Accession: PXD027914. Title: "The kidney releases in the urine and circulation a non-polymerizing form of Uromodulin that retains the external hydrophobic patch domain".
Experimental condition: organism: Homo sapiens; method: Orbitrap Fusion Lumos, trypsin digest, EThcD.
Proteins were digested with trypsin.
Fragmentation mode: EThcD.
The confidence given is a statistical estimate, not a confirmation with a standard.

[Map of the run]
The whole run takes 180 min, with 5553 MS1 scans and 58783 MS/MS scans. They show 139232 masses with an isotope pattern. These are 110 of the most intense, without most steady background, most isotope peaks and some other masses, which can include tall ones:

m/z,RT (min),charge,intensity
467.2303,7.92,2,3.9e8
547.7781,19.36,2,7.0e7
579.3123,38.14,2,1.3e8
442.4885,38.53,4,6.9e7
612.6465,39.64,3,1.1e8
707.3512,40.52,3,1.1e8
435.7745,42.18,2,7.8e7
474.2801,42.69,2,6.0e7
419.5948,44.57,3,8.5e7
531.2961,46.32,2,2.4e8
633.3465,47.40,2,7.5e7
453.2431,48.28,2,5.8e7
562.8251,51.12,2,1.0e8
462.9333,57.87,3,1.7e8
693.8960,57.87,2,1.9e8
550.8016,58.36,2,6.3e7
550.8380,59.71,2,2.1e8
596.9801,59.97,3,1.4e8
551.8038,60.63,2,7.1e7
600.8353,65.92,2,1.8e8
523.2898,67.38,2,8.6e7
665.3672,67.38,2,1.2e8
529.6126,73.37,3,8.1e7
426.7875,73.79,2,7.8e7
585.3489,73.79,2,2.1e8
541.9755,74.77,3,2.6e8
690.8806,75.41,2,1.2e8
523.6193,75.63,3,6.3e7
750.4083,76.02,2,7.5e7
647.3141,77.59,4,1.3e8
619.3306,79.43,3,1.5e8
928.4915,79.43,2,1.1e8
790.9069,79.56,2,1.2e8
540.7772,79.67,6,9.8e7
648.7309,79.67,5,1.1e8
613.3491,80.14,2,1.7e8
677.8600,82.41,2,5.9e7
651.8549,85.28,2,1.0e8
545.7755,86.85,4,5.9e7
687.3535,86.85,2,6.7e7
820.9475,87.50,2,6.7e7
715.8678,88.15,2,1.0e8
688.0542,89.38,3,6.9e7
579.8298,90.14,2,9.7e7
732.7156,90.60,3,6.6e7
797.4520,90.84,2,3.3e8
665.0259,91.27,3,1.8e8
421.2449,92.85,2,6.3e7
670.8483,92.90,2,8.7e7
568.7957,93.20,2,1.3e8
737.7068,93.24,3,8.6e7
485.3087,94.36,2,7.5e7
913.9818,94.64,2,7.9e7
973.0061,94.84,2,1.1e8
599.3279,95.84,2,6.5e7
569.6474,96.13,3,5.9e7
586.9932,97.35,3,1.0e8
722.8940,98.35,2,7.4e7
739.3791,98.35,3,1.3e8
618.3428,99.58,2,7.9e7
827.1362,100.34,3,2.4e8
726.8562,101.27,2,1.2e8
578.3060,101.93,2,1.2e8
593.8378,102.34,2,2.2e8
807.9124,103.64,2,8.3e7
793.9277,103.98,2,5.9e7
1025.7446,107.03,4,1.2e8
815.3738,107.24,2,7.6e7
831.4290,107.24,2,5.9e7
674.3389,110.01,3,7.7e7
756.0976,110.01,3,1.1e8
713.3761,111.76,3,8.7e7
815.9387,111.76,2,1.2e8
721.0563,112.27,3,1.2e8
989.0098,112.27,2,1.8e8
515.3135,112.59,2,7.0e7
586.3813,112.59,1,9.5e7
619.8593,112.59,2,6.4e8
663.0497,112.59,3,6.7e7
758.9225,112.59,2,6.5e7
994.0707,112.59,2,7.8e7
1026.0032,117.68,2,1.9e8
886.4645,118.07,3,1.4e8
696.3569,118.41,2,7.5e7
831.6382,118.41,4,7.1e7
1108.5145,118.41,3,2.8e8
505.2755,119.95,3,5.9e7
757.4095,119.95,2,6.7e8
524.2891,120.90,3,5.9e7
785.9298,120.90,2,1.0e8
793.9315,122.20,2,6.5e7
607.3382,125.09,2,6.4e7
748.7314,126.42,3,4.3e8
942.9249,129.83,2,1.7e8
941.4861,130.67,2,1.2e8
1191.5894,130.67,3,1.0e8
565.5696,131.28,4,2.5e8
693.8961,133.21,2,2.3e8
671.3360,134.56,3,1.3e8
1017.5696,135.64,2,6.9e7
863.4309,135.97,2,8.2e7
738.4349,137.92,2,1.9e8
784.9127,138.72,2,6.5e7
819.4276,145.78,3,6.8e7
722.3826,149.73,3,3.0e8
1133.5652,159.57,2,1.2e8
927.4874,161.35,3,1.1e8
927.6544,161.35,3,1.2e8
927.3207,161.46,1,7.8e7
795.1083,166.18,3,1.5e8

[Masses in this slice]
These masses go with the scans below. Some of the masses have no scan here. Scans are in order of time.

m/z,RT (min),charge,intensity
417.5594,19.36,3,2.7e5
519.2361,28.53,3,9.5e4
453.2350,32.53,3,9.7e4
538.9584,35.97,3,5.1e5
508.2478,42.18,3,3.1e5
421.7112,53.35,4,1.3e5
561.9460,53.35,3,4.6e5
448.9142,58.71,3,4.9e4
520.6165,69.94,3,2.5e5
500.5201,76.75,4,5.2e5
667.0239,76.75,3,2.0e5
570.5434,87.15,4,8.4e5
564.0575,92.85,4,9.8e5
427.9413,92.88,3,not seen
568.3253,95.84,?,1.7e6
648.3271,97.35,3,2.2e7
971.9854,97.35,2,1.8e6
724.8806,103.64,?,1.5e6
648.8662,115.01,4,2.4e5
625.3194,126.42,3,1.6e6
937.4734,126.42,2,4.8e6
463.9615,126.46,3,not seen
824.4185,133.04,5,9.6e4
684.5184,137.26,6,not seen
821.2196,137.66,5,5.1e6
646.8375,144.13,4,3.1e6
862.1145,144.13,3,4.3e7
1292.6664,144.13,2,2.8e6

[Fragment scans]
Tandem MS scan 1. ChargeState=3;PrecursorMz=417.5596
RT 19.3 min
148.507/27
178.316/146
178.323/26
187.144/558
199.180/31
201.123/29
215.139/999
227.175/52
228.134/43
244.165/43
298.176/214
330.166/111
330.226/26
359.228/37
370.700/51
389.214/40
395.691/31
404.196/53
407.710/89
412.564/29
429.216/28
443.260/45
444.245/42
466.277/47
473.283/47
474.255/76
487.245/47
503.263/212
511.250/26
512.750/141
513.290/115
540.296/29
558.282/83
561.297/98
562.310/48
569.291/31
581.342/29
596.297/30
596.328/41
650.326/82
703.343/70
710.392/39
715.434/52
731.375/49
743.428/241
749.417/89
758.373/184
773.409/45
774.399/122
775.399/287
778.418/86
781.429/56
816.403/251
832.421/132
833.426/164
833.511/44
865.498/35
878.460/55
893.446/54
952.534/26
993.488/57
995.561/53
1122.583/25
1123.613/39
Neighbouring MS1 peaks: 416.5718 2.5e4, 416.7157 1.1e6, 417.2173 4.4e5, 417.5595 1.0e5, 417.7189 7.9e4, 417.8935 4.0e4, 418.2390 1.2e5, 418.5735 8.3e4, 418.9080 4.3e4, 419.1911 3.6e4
Peak identities: 199.180 a2 | 227.175 b2 | 359.228 c3 | 389.214 y6-NH3++ | 474.255 c4 | 503.263 z4 | 512.750 y8++ | 561.297 c9++ | 569.291 y9++ | 650.326 z5 | 749.417 c6 | 778.418 z6 | 878.460 c7 | 893.446 z7 | 993.488 c8
Hits:
1. LLDDKFEDKK [near certain, 99%]

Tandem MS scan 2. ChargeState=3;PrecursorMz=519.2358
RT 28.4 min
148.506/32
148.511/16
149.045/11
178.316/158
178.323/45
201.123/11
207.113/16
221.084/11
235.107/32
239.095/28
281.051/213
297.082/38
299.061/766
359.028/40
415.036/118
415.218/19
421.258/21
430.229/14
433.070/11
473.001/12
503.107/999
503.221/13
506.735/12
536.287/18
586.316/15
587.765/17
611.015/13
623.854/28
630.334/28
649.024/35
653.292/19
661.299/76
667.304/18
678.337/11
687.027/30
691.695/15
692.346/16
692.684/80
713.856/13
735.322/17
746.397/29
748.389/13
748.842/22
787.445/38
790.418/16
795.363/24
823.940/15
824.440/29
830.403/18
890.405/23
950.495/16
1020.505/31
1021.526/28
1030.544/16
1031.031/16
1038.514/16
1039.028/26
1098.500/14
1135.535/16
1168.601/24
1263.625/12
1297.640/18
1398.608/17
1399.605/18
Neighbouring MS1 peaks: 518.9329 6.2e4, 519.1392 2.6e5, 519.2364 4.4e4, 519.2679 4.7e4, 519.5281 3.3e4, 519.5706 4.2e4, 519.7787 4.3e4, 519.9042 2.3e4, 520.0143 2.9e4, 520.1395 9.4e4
Peak identities: 207.113 a2 | 235.107 b2 | 587.765 y10++ | 653.292 z11++ | 661.299 y11++ | 667.304 z6 | 795.363 z7 | 890.405 c7 | 1098.500 c9 | 1398.608 c12 | 1399.605 c12 13C
Hits:
1. AYFYAEQAHDGQR [very likely, 90%]

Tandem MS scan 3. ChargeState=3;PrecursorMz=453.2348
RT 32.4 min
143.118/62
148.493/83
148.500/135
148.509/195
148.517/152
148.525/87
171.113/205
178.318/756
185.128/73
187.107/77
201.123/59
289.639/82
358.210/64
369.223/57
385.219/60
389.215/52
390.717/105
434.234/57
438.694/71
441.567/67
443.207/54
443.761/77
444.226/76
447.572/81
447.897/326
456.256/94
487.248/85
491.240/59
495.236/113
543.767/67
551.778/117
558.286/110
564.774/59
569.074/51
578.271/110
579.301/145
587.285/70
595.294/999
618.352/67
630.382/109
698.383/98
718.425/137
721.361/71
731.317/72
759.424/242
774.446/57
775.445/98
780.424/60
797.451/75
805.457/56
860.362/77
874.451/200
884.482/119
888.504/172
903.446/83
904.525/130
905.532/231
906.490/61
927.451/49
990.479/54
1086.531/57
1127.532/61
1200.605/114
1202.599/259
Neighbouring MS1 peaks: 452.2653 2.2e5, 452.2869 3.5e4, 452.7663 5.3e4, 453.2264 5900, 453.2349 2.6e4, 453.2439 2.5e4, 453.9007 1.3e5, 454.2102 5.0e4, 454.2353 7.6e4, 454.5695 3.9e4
Peak identities: 289.639 y5++ | 369.223 c3 | 390.717 b7++ | 434.234 b8++ | 456.256 c4 | 491.240 y4 | 495.236 y9-NH3++ | 578.271 y5 | 698.383 c6 | 780.424 b7 | 797.451 c7 | 884.482 c8 | 903.446 z8 | 990.479 z9 | 1127.532 z10 | 1200.605 c11
Hits:
1. LTHSLEVSC[Carbamidomethyl]VGR [near certain, 99%]

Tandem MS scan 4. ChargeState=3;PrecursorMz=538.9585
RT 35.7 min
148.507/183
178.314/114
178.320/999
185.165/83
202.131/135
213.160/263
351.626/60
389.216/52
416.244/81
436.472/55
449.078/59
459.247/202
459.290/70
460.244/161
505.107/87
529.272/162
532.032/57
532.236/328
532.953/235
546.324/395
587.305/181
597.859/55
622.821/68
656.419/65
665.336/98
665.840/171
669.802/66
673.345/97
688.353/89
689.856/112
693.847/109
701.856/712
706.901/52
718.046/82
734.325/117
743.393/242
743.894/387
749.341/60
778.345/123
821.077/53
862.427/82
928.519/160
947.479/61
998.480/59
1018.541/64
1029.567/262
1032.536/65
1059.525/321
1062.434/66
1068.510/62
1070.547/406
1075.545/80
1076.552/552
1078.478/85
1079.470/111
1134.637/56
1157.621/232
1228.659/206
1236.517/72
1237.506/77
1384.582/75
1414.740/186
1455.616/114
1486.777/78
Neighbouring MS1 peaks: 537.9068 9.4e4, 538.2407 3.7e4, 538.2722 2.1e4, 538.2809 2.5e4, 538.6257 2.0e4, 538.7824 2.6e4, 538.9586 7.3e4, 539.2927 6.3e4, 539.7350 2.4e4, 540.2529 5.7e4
Peak identities: 185.165 a2 | 202.131 z2 | 213.160 b2 | 389.216 z3+H | 459.247 z4 | 459.290 c5 | 532.953 precursor-H2O+++ | 546.324 c6 | 587.305 z5 | 622.821 y11++ | 665.336 z12++ | 673.345 y12++ | 688.353 z6 | 693.847 z13++ | 701.856 y13++ | 743.393 c14++ | 743.894 c14++ 13C | 928.519 c9 | 1029.567 c10 | 1070.547 z9 | 1157.621 c11 | 1228.659 c12 | 1414.740 c13
Hits:
1. VIGTASRPETQAWAK [near certain, 99%]

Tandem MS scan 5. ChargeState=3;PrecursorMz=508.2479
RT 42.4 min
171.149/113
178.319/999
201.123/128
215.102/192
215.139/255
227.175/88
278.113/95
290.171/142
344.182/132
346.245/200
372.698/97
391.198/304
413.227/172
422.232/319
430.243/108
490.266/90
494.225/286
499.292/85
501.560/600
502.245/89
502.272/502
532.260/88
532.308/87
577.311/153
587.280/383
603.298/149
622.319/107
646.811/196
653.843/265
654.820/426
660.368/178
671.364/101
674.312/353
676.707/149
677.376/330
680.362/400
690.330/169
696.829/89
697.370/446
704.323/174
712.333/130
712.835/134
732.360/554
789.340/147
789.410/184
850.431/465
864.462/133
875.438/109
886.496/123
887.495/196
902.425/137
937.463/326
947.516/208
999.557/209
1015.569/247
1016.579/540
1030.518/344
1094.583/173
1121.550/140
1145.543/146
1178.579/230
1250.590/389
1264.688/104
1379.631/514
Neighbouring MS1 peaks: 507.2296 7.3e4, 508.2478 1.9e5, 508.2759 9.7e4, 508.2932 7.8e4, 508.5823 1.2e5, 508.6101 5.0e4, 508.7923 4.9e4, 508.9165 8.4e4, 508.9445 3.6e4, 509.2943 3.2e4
Peak identities: nothing assigned
Hits: unidentified

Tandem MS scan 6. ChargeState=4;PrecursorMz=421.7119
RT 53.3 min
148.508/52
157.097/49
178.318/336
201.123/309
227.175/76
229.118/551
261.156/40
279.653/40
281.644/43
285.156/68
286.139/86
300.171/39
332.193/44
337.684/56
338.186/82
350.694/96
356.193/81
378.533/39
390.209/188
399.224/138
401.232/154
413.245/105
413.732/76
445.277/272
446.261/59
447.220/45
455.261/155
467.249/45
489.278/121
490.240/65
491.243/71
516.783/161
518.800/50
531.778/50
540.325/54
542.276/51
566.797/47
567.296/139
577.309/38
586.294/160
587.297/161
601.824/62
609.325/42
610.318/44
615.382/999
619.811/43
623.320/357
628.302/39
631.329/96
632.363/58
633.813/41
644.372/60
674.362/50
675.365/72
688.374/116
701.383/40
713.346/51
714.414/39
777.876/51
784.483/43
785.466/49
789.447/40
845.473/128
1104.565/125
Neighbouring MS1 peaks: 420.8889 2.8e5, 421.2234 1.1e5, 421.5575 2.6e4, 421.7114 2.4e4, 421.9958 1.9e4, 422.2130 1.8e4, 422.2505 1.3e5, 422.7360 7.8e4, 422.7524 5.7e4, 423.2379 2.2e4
Peak identities: 261.156 c2 | 446.261 y4 | 447.220 c4 | 577.309 z5 | 619.811 z11++ | 628.302 c11++ | 777.876 c14++
Hits:
1. DKEGKPSYADFADLK [very likely, 90%]

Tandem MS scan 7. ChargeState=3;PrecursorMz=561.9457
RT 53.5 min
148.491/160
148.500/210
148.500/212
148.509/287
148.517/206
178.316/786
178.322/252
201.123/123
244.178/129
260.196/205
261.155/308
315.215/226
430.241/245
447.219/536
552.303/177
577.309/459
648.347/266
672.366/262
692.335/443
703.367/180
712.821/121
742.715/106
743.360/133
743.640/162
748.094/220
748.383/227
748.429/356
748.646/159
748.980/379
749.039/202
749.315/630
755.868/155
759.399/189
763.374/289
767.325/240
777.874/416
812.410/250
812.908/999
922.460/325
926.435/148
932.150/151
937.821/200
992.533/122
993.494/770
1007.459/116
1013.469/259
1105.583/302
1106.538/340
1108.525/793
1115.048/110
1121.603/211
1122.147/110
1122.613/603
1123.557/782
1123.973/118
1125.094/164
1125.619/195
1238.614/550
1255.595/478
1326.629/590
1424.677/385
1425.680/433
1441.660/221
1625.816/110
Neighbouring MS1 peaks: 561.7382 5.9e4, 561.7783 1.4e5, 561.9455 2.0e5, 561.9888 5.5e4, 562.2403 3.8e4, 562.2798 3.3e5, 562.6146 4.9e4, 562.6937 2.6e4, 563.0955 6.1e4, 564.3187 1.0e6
The same neutral mass as scan 6, in a different charge state and at about the same time. Recurring here: that scan's c2, c4, c14++ and z5.
Peak identities: 244.178 z2 | 260.196 y2 | 261.155 c2 | 430.241 z4 | 447.219 c4 | 577.309 z5 | 672.366 c6 | 692.335 z6 | 712.821 b13++ | 759.399 c7 | 763.374 z7 | 777.874 c14++ | 922.460 c8 | 926.435 z8 | 993.494 c9 | 1013.469 z9 | 1108.525 c10 | 1238.614 z11 | 1255.595 c11 | 1326.629 c12 | 1424.677 z13 | 1425.680 z13+H | 1441.660 c13
Hits:
1. DKEGKPSYADFADLK [near certain, 99%]

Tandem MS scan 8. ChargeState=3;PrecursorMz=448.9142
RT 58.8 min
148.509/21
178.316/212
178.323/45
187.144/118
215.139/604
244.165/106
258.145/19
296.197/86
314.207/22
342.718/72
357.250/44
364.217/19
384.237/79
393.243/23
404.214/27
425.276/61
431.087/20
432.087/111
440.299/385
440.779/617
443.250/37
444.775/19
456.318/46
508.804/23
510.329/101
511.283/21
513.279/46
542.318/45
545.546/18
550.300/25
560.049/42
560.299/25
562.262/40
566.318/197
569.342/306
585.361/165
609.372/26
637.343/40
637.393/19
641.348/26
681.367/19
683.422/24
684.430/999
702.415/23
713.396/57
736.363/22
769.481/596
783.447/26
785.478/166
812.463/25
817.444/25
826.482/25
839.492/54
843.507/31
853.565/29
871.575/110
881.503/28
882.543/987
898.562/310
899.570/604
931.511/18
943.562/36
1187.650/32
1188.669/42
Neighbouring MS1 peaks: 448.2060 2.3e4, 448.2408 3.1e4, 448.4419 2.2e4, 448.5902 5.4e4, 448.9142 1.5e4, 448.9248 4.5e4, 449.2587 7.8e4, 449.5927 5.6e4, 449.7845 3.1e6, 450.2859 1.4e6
Peak identities: nothing assigned
Hits: unidentified
Several fragments fit a peptide of similar m/z: LTVEVLPK (2+), giving 215.139 b2 | 244.165 y2 | 314.207 b3 | 357.250 y3 | 443.250 b4 | 456.318 y4 | 542.318 b5 | 585.361 y5 | 684.430 y6 | 785.478 y7

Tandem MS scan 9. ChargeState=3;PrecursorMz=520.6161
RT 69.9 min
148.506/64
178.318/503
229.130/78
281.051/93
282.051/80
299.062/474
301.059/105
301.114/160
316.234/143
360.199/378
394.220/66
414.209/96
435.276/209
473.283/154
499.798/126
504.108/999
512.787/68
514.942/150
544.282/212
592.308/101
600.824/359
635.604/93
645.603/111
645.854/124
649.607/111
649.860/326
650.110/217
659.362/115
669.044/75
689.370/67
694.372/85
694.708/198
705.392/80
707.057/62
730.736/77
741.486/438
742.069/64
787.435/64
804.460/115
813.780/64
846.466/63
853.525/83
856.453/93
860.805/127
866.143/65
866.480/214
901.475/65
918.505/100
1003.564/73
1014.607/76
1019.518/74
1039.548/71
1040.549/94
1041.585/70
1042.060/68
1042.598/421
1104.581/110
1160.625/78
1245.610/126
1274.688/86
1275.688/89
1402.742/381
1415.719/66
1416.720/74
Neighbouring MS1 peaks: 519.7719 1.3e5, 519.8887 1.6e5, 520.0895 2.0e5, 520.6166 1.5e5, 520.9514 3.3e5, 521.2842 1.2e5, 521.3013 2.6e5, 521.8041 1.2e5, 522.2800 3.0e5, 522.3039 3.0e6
Peak identities: 316.234 c3 | 360.199 y3 | 394.220 b7++ | 473.283 y4 | 514.942 precursor-NH3+++ | 544.282 b9++ | 592.308 b10-NH3++ | 600.824 b10++ | 659.362 y5 | 705.392 c6 | 787.435 b7 | 804.460 c7 | 856.453 z7 | 901.475 b8 | 918.505 c8 | 1019.518 z8 | 1104.581 c9 | 1245.610 z10 | 1274.688 c11 | 1275.688 c11 13C | 1402.742 c12 | 1415.719 z12 | 1416.720 z12+H
Hits:
1. KAVEPYVNWLGQR [near certain, 99%]

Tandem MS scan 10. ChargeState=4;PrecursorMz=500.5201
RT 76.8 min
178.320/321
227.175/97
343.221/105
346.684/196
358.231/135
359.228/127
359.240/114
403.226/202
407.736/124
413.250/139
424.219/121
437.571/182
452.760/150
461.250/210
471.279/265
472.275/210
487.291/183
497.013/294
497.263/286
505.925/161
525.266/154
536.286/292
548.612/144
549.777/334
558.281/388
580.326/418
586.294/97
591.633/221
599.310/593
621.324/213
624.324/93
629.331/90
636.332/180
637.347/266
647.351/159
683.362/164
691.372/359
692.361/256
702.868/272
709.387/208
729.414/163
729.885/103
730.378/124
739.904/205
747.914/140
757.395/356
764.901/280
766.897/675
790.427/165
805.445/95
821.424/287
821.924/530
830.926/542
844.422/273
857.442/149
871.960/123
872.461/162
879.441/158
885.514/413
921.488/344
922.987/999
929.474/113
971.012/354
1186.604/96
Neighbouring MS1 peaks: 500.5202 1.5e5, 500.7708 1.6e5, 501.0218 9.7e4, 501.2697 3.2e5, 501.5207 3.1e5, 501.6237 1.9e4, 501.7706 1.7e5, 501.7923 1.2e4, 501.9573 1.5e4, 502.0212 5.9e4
Peak identities: 227.175 b2 | 358.231 z3 | 359.228 c3 | 407.736 z8++ | 472.275 z4 | 487.291 c4 | 558.281 z11++ | 586.294 z16+++ | 591.633 y16+++ | 629.331 y17+++ | 636.332 z12++ | 729.414 c6 | 757.395 z14++ | 764.901 c14++ | 821.424 z15++ | 821.924 c15++ | 857.442 c16++ | 885.514 c7 | 921.488 c17++ | 1186.604 c10
Hits:
1. ILDQEIRDADSALANAKR [near certain, 99%]
Likely interfering peptide: KDYTIALVTHNMQQAIR (4+), giving 359.240 y3 | 621.324 b5 | 692.361 b6 | 805.445 b7

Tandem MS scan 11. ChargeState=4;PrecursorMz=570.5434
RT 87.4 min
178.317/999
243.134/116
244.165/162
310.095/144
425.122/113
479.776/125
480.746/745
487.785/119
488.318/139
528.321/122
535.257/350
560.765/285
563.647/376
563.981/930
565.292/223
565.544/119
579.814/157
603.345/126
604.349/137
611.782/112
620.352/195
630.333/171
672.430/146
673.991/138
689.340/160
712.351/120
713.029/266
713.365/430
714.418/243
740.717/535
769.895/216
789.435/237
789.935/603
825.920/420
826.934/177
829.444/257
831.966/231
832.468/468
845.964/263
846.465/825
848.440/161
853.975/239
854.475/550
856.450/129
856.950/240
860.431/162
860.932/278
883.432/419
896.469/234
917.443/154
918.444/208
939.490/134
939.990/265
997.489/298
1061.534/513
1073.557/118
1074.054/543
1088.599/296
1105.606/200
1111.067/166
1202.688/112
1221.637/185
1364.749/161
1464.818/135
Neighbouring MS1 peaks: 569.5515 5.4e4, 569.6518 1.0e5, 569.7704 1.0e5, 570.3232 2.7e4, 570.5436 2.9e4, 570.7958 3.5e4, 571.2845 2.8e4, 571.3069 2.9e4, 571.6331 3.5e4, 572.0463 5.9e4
Peak identities: 479.776 z8++ | 487.785 y8++ | 579.814 z10++ | 630.333 z5 | 713.029 y19+++ | 713.365 y19+++ 13C | 769.895 y13++ | 825.920 c16++ | 883.432 c17++ | 939.490 z16++ | 939.990 z16++ 13C | 997.489 c19++ | 1061.534 c20++
Hits:
1. AAGADELINYSEASLKDEVKR [very likely, 90%]

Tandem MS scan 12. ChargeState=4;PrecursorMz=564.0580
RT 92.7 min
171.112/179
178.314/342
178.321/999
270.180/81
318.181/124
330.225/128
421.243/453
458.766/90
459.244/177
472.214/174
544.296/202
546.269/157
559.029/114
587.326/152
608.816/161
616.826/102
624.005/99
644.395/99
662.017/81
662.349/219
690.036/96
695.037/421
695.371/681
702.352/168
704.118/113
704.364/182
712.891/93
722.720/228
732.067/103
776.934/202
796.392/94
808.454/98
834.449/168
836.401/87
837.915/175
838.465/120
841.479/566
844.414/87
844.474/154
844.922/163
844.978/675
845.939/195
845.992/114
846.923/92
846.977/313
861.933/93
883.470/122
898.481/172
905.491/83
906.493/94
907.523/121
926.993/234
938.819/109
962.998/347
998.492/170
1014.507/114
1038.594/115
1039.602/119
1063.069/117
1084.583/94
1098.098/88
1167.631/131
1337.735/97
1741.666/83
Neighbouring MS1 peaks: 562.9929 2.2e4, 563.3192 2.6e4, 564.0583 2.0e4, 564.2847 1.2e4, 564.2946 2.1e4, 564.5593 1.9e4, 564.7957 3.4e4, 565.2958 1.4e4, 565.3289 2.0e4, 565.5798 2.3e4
Peak identities: 171.112 b2 | 270.180 b3 | 330.225 z3 | 459.244 z9++ | 544.296 z11++ | 587.326 z6 | 608.816 z12++ | 616.826 y12++ | 662.017 y20+++ | 695.037 y21+++ | 695.371 y21+++ 13C | 702.352 z7 | 722.720 z22+++ | 776.934 c16++ | 834.449 c17++ | 898.481 z18++ | 905.491 c19++ | 906.493 y18++ | 926.993 z19++ | 962.998 c20++ | 1038.594 c11 | 1039.602 c11 13C | 1167.631 c12 | 1337.735 c14
Hits:
1. AVVDGAPAQVLEAVSKDAADKAK [near certain, 99%]

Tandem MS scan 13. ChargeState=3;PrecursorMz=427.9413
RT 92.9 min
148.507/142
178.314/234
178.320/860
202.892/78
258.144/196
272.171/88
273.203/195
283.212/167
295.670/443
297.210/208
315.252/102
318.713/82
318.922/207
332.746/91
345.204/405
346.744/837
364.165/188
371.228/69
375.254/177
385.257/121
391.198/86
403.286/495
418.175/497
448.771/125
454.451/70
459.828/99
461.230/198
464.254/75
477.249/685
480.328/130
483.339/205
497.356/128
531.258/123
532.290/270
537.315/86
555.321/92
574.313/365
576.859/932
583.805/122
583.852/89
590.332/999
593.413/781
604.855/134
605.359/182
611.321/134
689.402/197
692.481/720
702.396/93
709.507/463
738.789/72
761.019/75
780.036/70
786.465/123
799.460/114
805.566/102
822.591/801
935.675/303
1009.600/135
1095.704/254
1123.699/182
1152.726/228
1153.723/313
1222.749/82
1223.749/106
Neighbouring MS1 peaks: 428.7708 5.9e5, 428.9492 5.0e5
Peak identities: 295.670 y5++ | 297.210 b5++ | 345.204 y6++ | 346.744 b6++ | 364.165 y3 | 403.286 b7++ | 459.828 b8++ | 461.230 z4 | 477.249 y4 | 480.328 b4 | 497.356 c4 | 574.313 z5 | 590.332 y5 | 593.413 b5 | 689.402 y6 | 692.481 b6 | 709.507 c6 | 786.465 z7 | 805.566 b7 | 822.591 c7 | 935.675 c8 | 1095.704 c9 | 1152.726 c10 | 1153.723 c10 13C
Hits:
1. LRPLLVLLC[Carbamidomethyl]GK [near certain, 99%]

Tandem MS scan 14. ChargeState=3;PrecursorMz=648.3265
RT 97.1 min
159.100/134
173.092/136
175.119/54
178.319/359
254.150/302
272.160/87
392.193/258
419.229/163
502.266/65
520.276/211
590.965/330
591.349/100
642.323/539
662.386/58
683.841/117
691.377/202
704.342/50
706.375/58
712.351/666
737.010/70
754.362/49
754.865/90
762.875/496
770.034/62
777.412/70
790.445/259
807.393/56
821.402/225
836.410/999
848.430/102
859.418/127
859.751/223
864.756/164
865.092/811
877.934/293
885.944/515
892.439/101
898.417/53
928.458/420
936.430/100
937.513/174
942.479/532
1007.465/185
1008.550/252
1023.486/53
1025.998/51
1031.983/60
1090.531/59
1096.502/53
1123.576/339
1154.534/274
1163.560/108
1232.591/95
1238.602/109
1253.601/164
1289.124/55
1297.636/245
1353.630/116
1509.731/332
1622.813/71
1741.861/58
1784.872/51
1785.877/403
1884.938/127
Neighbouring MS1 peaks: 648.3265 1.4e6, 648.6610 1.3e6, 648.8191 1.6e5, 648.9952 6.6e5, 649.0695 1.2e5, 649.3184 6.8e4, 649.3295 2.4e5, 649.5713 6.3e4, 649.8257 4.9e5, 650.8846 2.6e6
Peak identities: 159.100 z1 | 173.092 b2 | 175.119 y1 | 254.150 b3-H2O | 272.160 b3 | 419.229 b4 | 502.266 b5-H2O | 520.276 b5 | 590.965 y15+++ | 591.349 z4 | 642.323 precursor-H2O+++ | 683.841 y11++ | 691.377 c7 | 704.342 z12++ | 706.375 z5 | 712.351 y12++ | 754.362 y13-NH3++ | 754.865 z13++ | 762.875 y13++ | 790.445 c8 | 821.402 z6 | 836.410 y14++ | 877.934 z15++ | 885.944 y15++ | 928.458 z16++ | 936.430 z7 | 937.513 c9 | 1007.465 z8 | 1008.550 c10 | 1023.486 y8 | 1123.576 c11 | 1154.534 z9 | 1238.602 c12 | 1253.601 z10 | 1353.630 c13 | 1509.731 c14 | 1622.813 c15 | 1784.872 c16-H | 1785.877 c16
Hits:
1. ATVFTGPVFADDDRLYR [near certain, 99%]

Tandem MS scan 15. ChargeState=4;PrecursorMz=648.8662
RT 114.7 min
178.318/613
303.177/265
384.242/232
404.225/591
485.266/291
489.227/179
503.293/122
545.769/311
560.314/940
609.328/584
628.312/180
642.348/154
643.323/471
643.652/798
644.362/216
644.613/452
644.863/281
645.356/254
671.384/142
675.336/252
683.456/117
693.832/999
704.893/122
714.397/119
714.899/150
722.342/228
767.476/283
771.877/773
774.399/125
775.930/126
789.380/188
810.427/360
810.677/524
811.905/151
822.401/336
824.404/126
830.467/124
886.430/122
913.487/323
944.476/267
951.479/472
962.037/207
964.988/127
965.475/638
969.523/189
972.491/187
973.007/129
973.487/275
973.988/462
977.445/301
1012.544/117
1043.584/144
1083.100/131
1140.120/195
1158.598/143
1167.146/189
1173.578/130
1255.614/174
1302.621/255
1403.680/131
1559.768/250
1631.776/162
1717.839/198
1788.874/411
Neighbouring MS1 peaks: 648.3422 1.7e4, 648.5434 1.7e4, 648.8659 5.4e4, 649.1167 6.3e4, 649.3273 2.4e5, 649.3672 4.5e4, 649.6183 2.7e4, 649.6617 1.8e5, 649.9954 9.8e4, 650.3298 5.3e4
Peak identities: 384.242 b7++ | 560.314 c16+++ | 609.328 y17+++ | 644.362 precursor-H2O++++ | 644.613 precursor-NH3++++ | 644.863 precursor-NH3++++ 13C | 671.384 z6 | 683.456 c6 | 704.893 c13++ | 714.397 y13++ | 714.899 y13++ 13C | 767.476 b7 | 775.930 c15++ | 830.467 z23+++ | 913.487 y17++ | 962.037 c18++ | 1012.544 z19++ | 1083.100 c20++ | 1140.120 c21++
Hits:
1. SRVPLLTPETAPEAAKPFLENALK [near certain, 99%]

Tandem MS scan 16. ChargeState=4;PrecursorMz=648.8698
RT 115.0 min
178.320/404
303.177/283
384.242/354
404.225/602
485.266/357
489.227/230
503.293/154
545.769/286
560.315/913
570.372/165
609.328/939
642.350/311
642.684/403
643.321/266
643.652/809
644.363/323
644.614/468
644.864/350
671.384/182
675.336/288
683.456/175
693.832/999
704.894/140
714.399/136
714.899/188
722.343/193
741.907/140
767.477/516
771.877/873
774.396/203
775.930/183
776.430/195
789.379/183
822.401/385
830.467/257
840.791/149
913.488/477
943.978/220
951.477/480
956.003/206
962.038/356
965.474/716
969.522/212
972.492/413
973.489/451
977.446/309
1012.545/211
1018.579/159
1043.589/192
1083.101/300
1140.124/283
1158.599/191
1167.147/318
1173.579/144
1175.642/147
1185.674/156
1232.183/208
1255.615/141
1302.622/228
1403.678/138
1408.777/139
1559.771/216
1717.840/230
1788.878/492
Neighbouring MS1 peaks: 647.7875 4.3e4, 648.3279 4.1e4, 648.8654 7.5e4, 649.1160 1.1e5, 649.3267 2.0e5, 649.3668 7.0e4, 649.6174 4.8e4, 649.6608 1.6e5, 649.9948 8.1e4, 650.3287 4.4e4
Same precursor as scan 15 and at about the same time. Recurring here: scan 15's c20++, c21++, y13++, y17++, y17+++, z6, z19++ and z23+++.
Peak identities: 384.242 b7++ | 570.372 c5 | 609.328 y17+++ | 644.363 precursor-H2O++++ | 644.614 precursor-NH3++++ | 644.864 precursor-NH3++++ 13C | 671.384 z6 | 683.456 c6 | 704.894 c13++ | 714.399 y13++ | 714.899 y13++ 13C | 741.907 z14++ | 767.477 b7 | 775.930 c15++ | 776.430 c15++ 13C | 830.467 z23+++ | 913.488 y17++ | 956.003 z18++ | 962.038 c18++ | 1012.545 z19++ | 1018.579 c19++ | 1083.101 c20++ | 1140.124 c21++ | 1175.642 c22++ | 1185.674 z11 | 1232.183 c23++ | 1408.777 c13
Hits:
1. SRVPLLTPETAPEAAKPFLENALK [very likely, 90%]

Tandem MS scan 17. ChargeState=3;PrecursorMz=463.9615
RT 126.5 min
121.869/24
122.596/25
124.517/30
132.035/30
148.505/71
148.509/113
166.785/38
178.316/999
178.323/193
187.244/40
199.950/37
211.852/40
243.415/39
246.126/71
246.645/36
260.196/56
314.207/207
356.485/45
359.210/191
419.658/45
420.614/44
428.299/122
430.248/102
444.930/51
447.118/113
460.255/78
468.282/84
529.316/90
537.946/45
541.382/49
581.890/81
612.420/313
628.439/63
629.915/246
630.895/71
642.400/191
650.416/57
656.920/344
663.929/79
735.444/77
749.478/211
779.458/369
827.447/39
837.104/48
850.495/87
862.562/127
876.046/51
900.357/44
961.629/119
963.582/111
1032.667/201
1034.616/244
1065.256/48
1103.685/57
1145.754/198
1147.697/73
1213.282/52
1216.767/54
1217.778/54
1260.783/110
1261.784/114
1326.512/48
Peak identities: 246.126 c2 | 260.196 y2 | 359.210 c3 | 428.299 z4 | 430.248 c4 | 529.316 c5 | 541.382 z5 | 612.420 z6 | 628.439 y6 | 629.915 y12++ | 630.895 c12++ | 642.400 c6 | 749.478 z7 | 779.458 c7 | 850.495 c8 | 862.562 z8 | 961.629 z9 | 963.582 c9 | 1032.667 z10 | 1034.616 c10 | 1145.754 z11 | 1147.697 c11 | 1260.783 c12 | 1261.784 c12 13C
Hits:
1. MPLAVLHALALIK [toss-up, 60%]
2. MPLAVIHALALIK [long shot, 20%]
3. MPIAVLHALALIK [long shot, 20%]
I/L variants: identical fragment masses.

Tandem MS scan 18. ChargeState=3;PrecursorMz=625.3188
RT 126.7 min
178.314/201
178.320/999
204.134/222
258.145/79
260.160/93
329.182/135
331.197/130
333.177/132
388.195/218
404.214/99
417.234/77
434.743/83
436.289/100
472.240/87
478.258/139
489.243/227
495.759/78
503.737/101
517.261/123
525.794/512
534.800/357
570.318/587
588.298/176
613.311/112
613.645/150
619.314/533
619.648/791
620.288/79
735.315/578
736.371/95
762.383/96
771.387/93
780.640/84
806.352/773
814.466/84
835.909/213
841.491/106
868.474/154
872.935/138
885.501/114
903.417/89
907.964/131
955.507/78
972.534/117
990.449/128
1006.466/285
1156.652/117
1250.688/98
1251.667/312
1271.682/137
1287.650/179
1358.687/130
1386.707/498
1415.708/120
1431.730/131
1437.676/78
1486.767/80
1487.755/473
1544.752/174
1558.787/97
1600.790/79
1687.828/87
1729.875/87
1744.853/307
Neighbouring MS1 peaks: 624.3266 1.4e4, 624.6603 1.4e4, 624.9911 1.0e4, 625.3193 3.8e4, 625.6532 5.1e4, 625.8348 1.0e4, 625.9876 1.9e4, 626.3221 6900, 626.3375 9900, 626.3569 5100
Peak identities: 204.134 y2 | 260.160 c2 | 331.197 c3 | 333.177 y3 | 388.195 z4 | 404.214 y4 | 489.243 z5 | 503.737 y10++ | 517.261 c5 | 588.298 c6 | 619.314 precursor-H2O+++ | 619.648 precursor-H2O+++ 13C | 620.288 y6 | 735.315 y7 | 806.352 y8 | 814.466 c8 | 868.474 b9 | 885.501 c9 | 903.417 z9 | 955.507 b10 | 972.534 c10 | 990.449 z10 | 1006.466 y10 | 1156.652 c12 | 1271.682 c13 | 1287.650 z13 | 1358.687 z14 | 1386.707 c14 | 1415.708 z15 | 1431.730 y15 | 1487.755 c15 | 1544.752 z16 | 1558.787 c16 | 1687.828 c17 | 1729.875 z18+H | 1744.853 c18
Hits:
1. ELAEGALLASLADDTAEGK [near certain, 99%]

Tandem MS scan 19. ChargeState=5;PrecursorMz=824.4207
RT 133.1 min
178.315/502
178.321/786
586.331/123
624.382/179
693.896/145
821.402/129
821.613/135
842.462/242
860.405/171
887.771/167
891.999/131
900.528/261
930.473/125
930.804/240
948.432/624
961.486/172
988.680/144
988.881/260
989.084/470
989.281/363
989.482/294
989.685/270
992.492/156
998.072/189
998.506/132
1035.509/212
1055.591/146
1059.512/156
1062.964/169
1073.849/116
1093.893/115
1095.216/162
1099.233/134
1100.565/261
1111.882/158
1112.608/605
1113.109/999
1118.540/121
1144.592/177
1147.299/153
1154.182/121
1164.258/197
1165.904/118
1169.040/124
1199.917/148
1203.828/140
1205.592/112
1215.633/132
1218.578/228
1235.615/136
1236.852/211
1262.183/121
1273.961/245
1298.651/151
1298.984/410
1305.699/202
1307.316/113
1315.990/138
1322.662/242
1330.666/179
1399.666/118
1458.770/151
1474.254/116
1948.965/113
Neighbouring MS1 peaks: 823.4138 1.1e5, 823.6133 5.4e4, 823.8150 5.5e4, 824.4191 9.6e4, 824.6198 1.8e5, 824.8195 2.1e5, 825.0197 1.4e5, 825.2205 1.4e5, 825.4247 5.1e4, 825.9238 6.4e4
Peak identities: 624.382 c6 | 842.462 c14++ | 887.771 z25+++ | 891.999 c15++ | 900.528 c8 | 930.473 y8 | 948.432 z17++ | 992.492 z27+++ | 998.072 c17++ | 1035.509 z28+++ | 1062.964 z20++ | 1073.849 z29+++ | 1112.608 c20++ | 1113.109 c20++ 13C | 1144.592 c10 | 1165.904 z31+++ | 1169.040 z22++ | 1218.578 z23++ | 1262.183 c23++ | 1298.651 z35+++ | 1298.984 z35+++ 13C | 1305.699 c24++ | 1330.666 c11 | 1458.770 c12
Hits:
1. HAAILTYIDEWKKPVLVGGDTPTSDGYM[Oxidation]LFHDVDVAK [toss-up, 45%]
2. HAAILTYIDEWKKPVIVGGDTPTSDGYM[Oxidation]LFHDVDVAK [toss-up, 45%]
I/L variants: identical fragment masses.

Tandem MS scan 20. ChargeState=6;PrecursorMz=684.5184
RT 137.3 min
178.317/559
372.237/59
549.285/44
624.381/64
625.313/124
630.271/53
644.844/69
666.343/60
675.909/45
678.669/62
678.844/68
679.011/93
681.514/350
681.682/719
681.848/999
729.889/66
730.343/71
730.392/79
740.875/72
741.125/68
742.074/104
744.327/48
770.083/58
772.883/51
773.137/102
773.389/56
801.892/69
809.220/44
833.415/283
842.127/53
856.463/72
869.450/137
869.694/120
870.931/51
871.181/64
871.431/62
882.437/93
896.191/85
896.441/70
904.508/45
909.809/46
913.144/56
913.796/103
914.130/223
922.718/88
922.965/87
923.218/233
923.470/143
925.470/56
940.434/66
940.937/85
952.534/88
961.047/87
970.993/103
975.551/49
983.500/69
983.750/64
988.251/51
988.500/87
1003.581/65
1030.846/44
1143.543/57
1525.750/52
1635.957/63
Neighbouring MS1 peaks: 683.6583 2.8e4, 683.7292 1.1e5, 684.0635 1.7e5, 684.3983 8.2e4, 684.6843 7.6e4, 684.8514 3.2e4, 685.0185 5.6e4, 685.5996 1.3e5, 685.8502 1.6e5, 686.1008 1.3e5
Peak identities: 624.381 c6 | 681.514 precursor-H2O^6 | 681.682 precursor-NH3^6 | 681.848 precursor-NH3^6 13C | 729.889 c12++ | 730.392 c12++ 13C | 742.074 c20+++ | 770.083 b21+++ | 882.437 z25+++ | 940.434 z17++ | 940.937 z17++ 13C
Hits:
1. HAAILTYIDEWKKPVLVGGDTPTSDGYMLFHDVDVAK [long shot, 30%]
2. HAAILTYIDEWKKPVIVGGDTPTSDGYMLFHDVDVAK [long shot, 30%]
I/L variants: identical fragment masses.

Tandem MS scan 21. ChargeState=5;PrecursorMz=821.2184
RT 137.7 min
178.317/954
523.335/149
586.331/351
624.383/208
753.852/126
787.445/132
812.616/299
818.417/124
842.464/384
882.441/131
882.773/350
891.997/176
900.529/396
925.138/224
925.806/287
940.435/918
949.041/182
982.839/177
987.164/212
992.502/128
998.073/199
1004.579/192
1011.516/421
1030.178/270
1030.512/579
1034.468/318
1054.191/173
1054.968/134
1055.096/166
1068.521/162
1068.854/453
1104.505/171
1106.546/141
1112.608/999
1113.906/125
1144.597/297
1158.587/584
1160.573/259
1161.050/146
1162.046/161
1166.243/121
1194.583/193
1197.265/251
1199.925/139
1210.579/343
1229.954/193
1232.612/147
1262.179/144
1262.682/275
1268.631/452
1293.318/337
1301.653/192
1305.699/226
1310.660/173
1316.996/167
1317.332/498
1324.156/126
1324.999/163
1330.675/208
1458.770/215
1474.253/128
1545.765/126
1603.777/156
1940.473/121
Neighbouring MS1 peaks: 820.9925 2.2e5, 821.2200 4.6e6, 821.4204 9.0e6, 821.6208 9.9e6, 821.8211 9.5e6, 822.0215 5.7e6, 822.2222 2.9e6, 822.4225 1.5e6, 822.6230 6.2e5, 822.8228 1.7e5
Peak identities: 523.335 c5 | 624.383 c6 | 787.445 c7 | 842.464 c14++ | 882.441 z25+++ | 882.773 z25+++ 13C | 891.997 c15++ | 900.529 c8 | 925.138 z26+++ | 940.435 z17++ | 987.164 z27+++ | 992.502 y27+++ | 998.073 c17++ | 1030.178 z28+++ | 1030.512 z28+++ 13C | 1034.468 y19++ | 1054.968 z20++ | 1055.096 c19++ | 1068.521 z29+++ | 1068.854 z29+++ 13C | 1104.505 z21++ | 1112.608 c20++ | 1144.597 c10 | 1160.573 z31+++ | 1161.050 z22++ | 1210.579 z23++ | 1229.954 c33+++ | 1262.179 c23++ | 1262.682 c23++ 13C | 1293.318 z35+++ | 1305.699 c24++ | 1316.996 z36+++ | 1317.332 z36+++ 13C | 1324.999 c36+++ | 1330.675 c11 | 1458.770 c12
Hits:
1. HAAILTYIDEWKKPVLVGGDTPTSDGYMLFHDVDVAK [toss-up, 50%]
2. HAAILTYIDEWKKPVIVGGDTPTSDGYMLFHDVDVAK [toss-up, 50%]
I/L variants: identical fragment masses.

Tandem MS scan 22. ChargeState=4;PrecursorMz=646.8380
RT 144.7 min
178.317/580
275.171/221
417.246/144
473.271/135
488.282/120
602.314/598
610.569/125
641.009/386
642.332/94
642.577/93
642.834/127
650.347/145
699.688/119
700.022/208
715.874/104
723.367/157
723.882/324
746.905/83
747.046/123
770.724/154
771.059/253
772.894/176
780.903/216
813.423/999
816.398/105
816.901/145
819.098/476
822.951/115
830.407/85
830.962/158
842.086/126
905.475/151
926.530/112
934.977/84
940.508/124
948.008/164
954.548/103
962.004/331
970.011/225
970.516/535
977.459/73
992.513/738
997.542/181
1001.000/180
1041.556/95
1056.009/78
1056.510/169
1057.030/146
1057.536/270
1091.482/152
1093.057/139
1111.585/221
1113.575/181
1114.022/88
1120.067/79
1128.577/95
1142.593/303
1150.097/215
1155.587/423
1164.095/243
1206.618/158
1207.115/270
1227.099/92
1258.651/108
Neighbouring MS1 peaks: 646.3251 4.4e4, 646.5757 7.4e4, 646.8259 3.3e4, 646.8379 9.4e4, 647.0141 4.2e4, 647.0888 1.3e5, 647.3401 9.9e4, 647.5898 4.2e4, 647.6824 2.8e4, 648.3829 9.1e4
Peak identities: 275.171 y2 | 417.246 y4 | 473.271 c5 | 488.282 y5 | 602.314 c6 | 642.332 z13++ | 642.577 precursor-NH3++++ | 642.834 precursor-NH3++++ 13C | 650.347 y13++ | 715.874 z14++ | 723.882 y14++ | 772.894 z15++ | 780.903 y15++ | 813.423 b24+++ | 816.398 c15++ | 816.901 c15++ 13C | 819.098 c24+++ | 830.407 z16++ | 926.530 c9 | 954.548 z10 | 992.513 z19++ | 1001.000 c19++ | 1041.556 c10 | 1057.030 z20++ | 1057.536 c20++ | 1093.057 c21++ | 1113.575 z21++ | 1120.067 b22++ | 1128.577 c22++ | 1150.097 y22++ | 1164.095 c23++ | 1206.618 z23++ | 1207.115 z23++ 13C
Hits:
1. VGEGIEKPVDNFAEEVAAQLAAAKQ [near certain, 99%]

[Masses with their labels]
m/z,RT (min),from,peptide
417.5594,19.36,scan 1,LLDDKFEDKK
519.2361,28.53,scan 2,AYFYAEQAHDGQR
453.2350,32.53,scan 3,LTHSLEVSC[Carbamidomethyl]VGR
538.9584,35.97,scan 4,VIGTASRPETQAWAK
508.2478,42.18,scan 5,not assigned
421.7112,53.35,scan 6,DKEGKPSYADFADLK
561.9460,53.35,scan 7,DKEGKPSYADFADLK
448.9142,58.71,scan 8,not assigned
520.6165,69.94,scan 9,KAVEPYVNWLGQR
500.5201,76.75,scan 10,ILDQEIRDADSALANAKR
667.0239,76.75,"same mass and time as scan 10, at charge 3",ILDQEIRDADSALANAKR
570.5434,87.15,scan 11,AAGADELINYSEASLKDEVKR
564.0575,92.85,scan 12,AVVDGAPAQVLEAVSKDAADKAK
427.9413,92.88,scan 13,LRPLLVLLC[Carbamidomethyl]GK
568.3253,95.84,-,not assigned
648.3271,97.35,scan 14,ATVFTGPVFADDDRLYR
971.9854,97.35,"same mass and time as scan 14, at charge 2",ATVFTGPVFADDDRLYR
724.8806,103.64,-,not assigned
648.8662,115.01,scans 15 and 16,SRVPLLTPETAPEAAKPFLENALK
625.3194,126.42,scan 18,ELAEGALLASLADDTAEGK
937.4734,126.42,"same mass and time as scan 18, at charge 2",ELAEGALLASLADDTAEGK
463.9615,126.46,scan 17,MPLAVLHALALIK (I or L uncertain)
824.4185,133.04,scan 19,HAAILTYIDEWKKPVLVGGDTPTSDGYM[Oxidation]LFHDVDVAK (I or L uncertain)
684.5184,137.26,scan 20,HAAILTYIDEWKKPVLVGGDTPTSDGYMLFHDVDVAK (only a guess)
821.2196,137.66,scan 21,HAAILTYIDEWKKPVLVGGDTPTSDGYMLFHDVDVAK (I or L uncertain)
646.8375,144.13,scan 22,VGEGIEKPVDNFAEEVAAQLAAAKQ
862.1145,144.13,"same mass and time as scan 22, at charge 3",VGEGIEKPVDNFAEEVAAQLAAAKQ
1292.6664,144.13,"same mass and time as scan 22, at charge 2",VGEGIEKPVDNFAEEVAAQLAAAKQ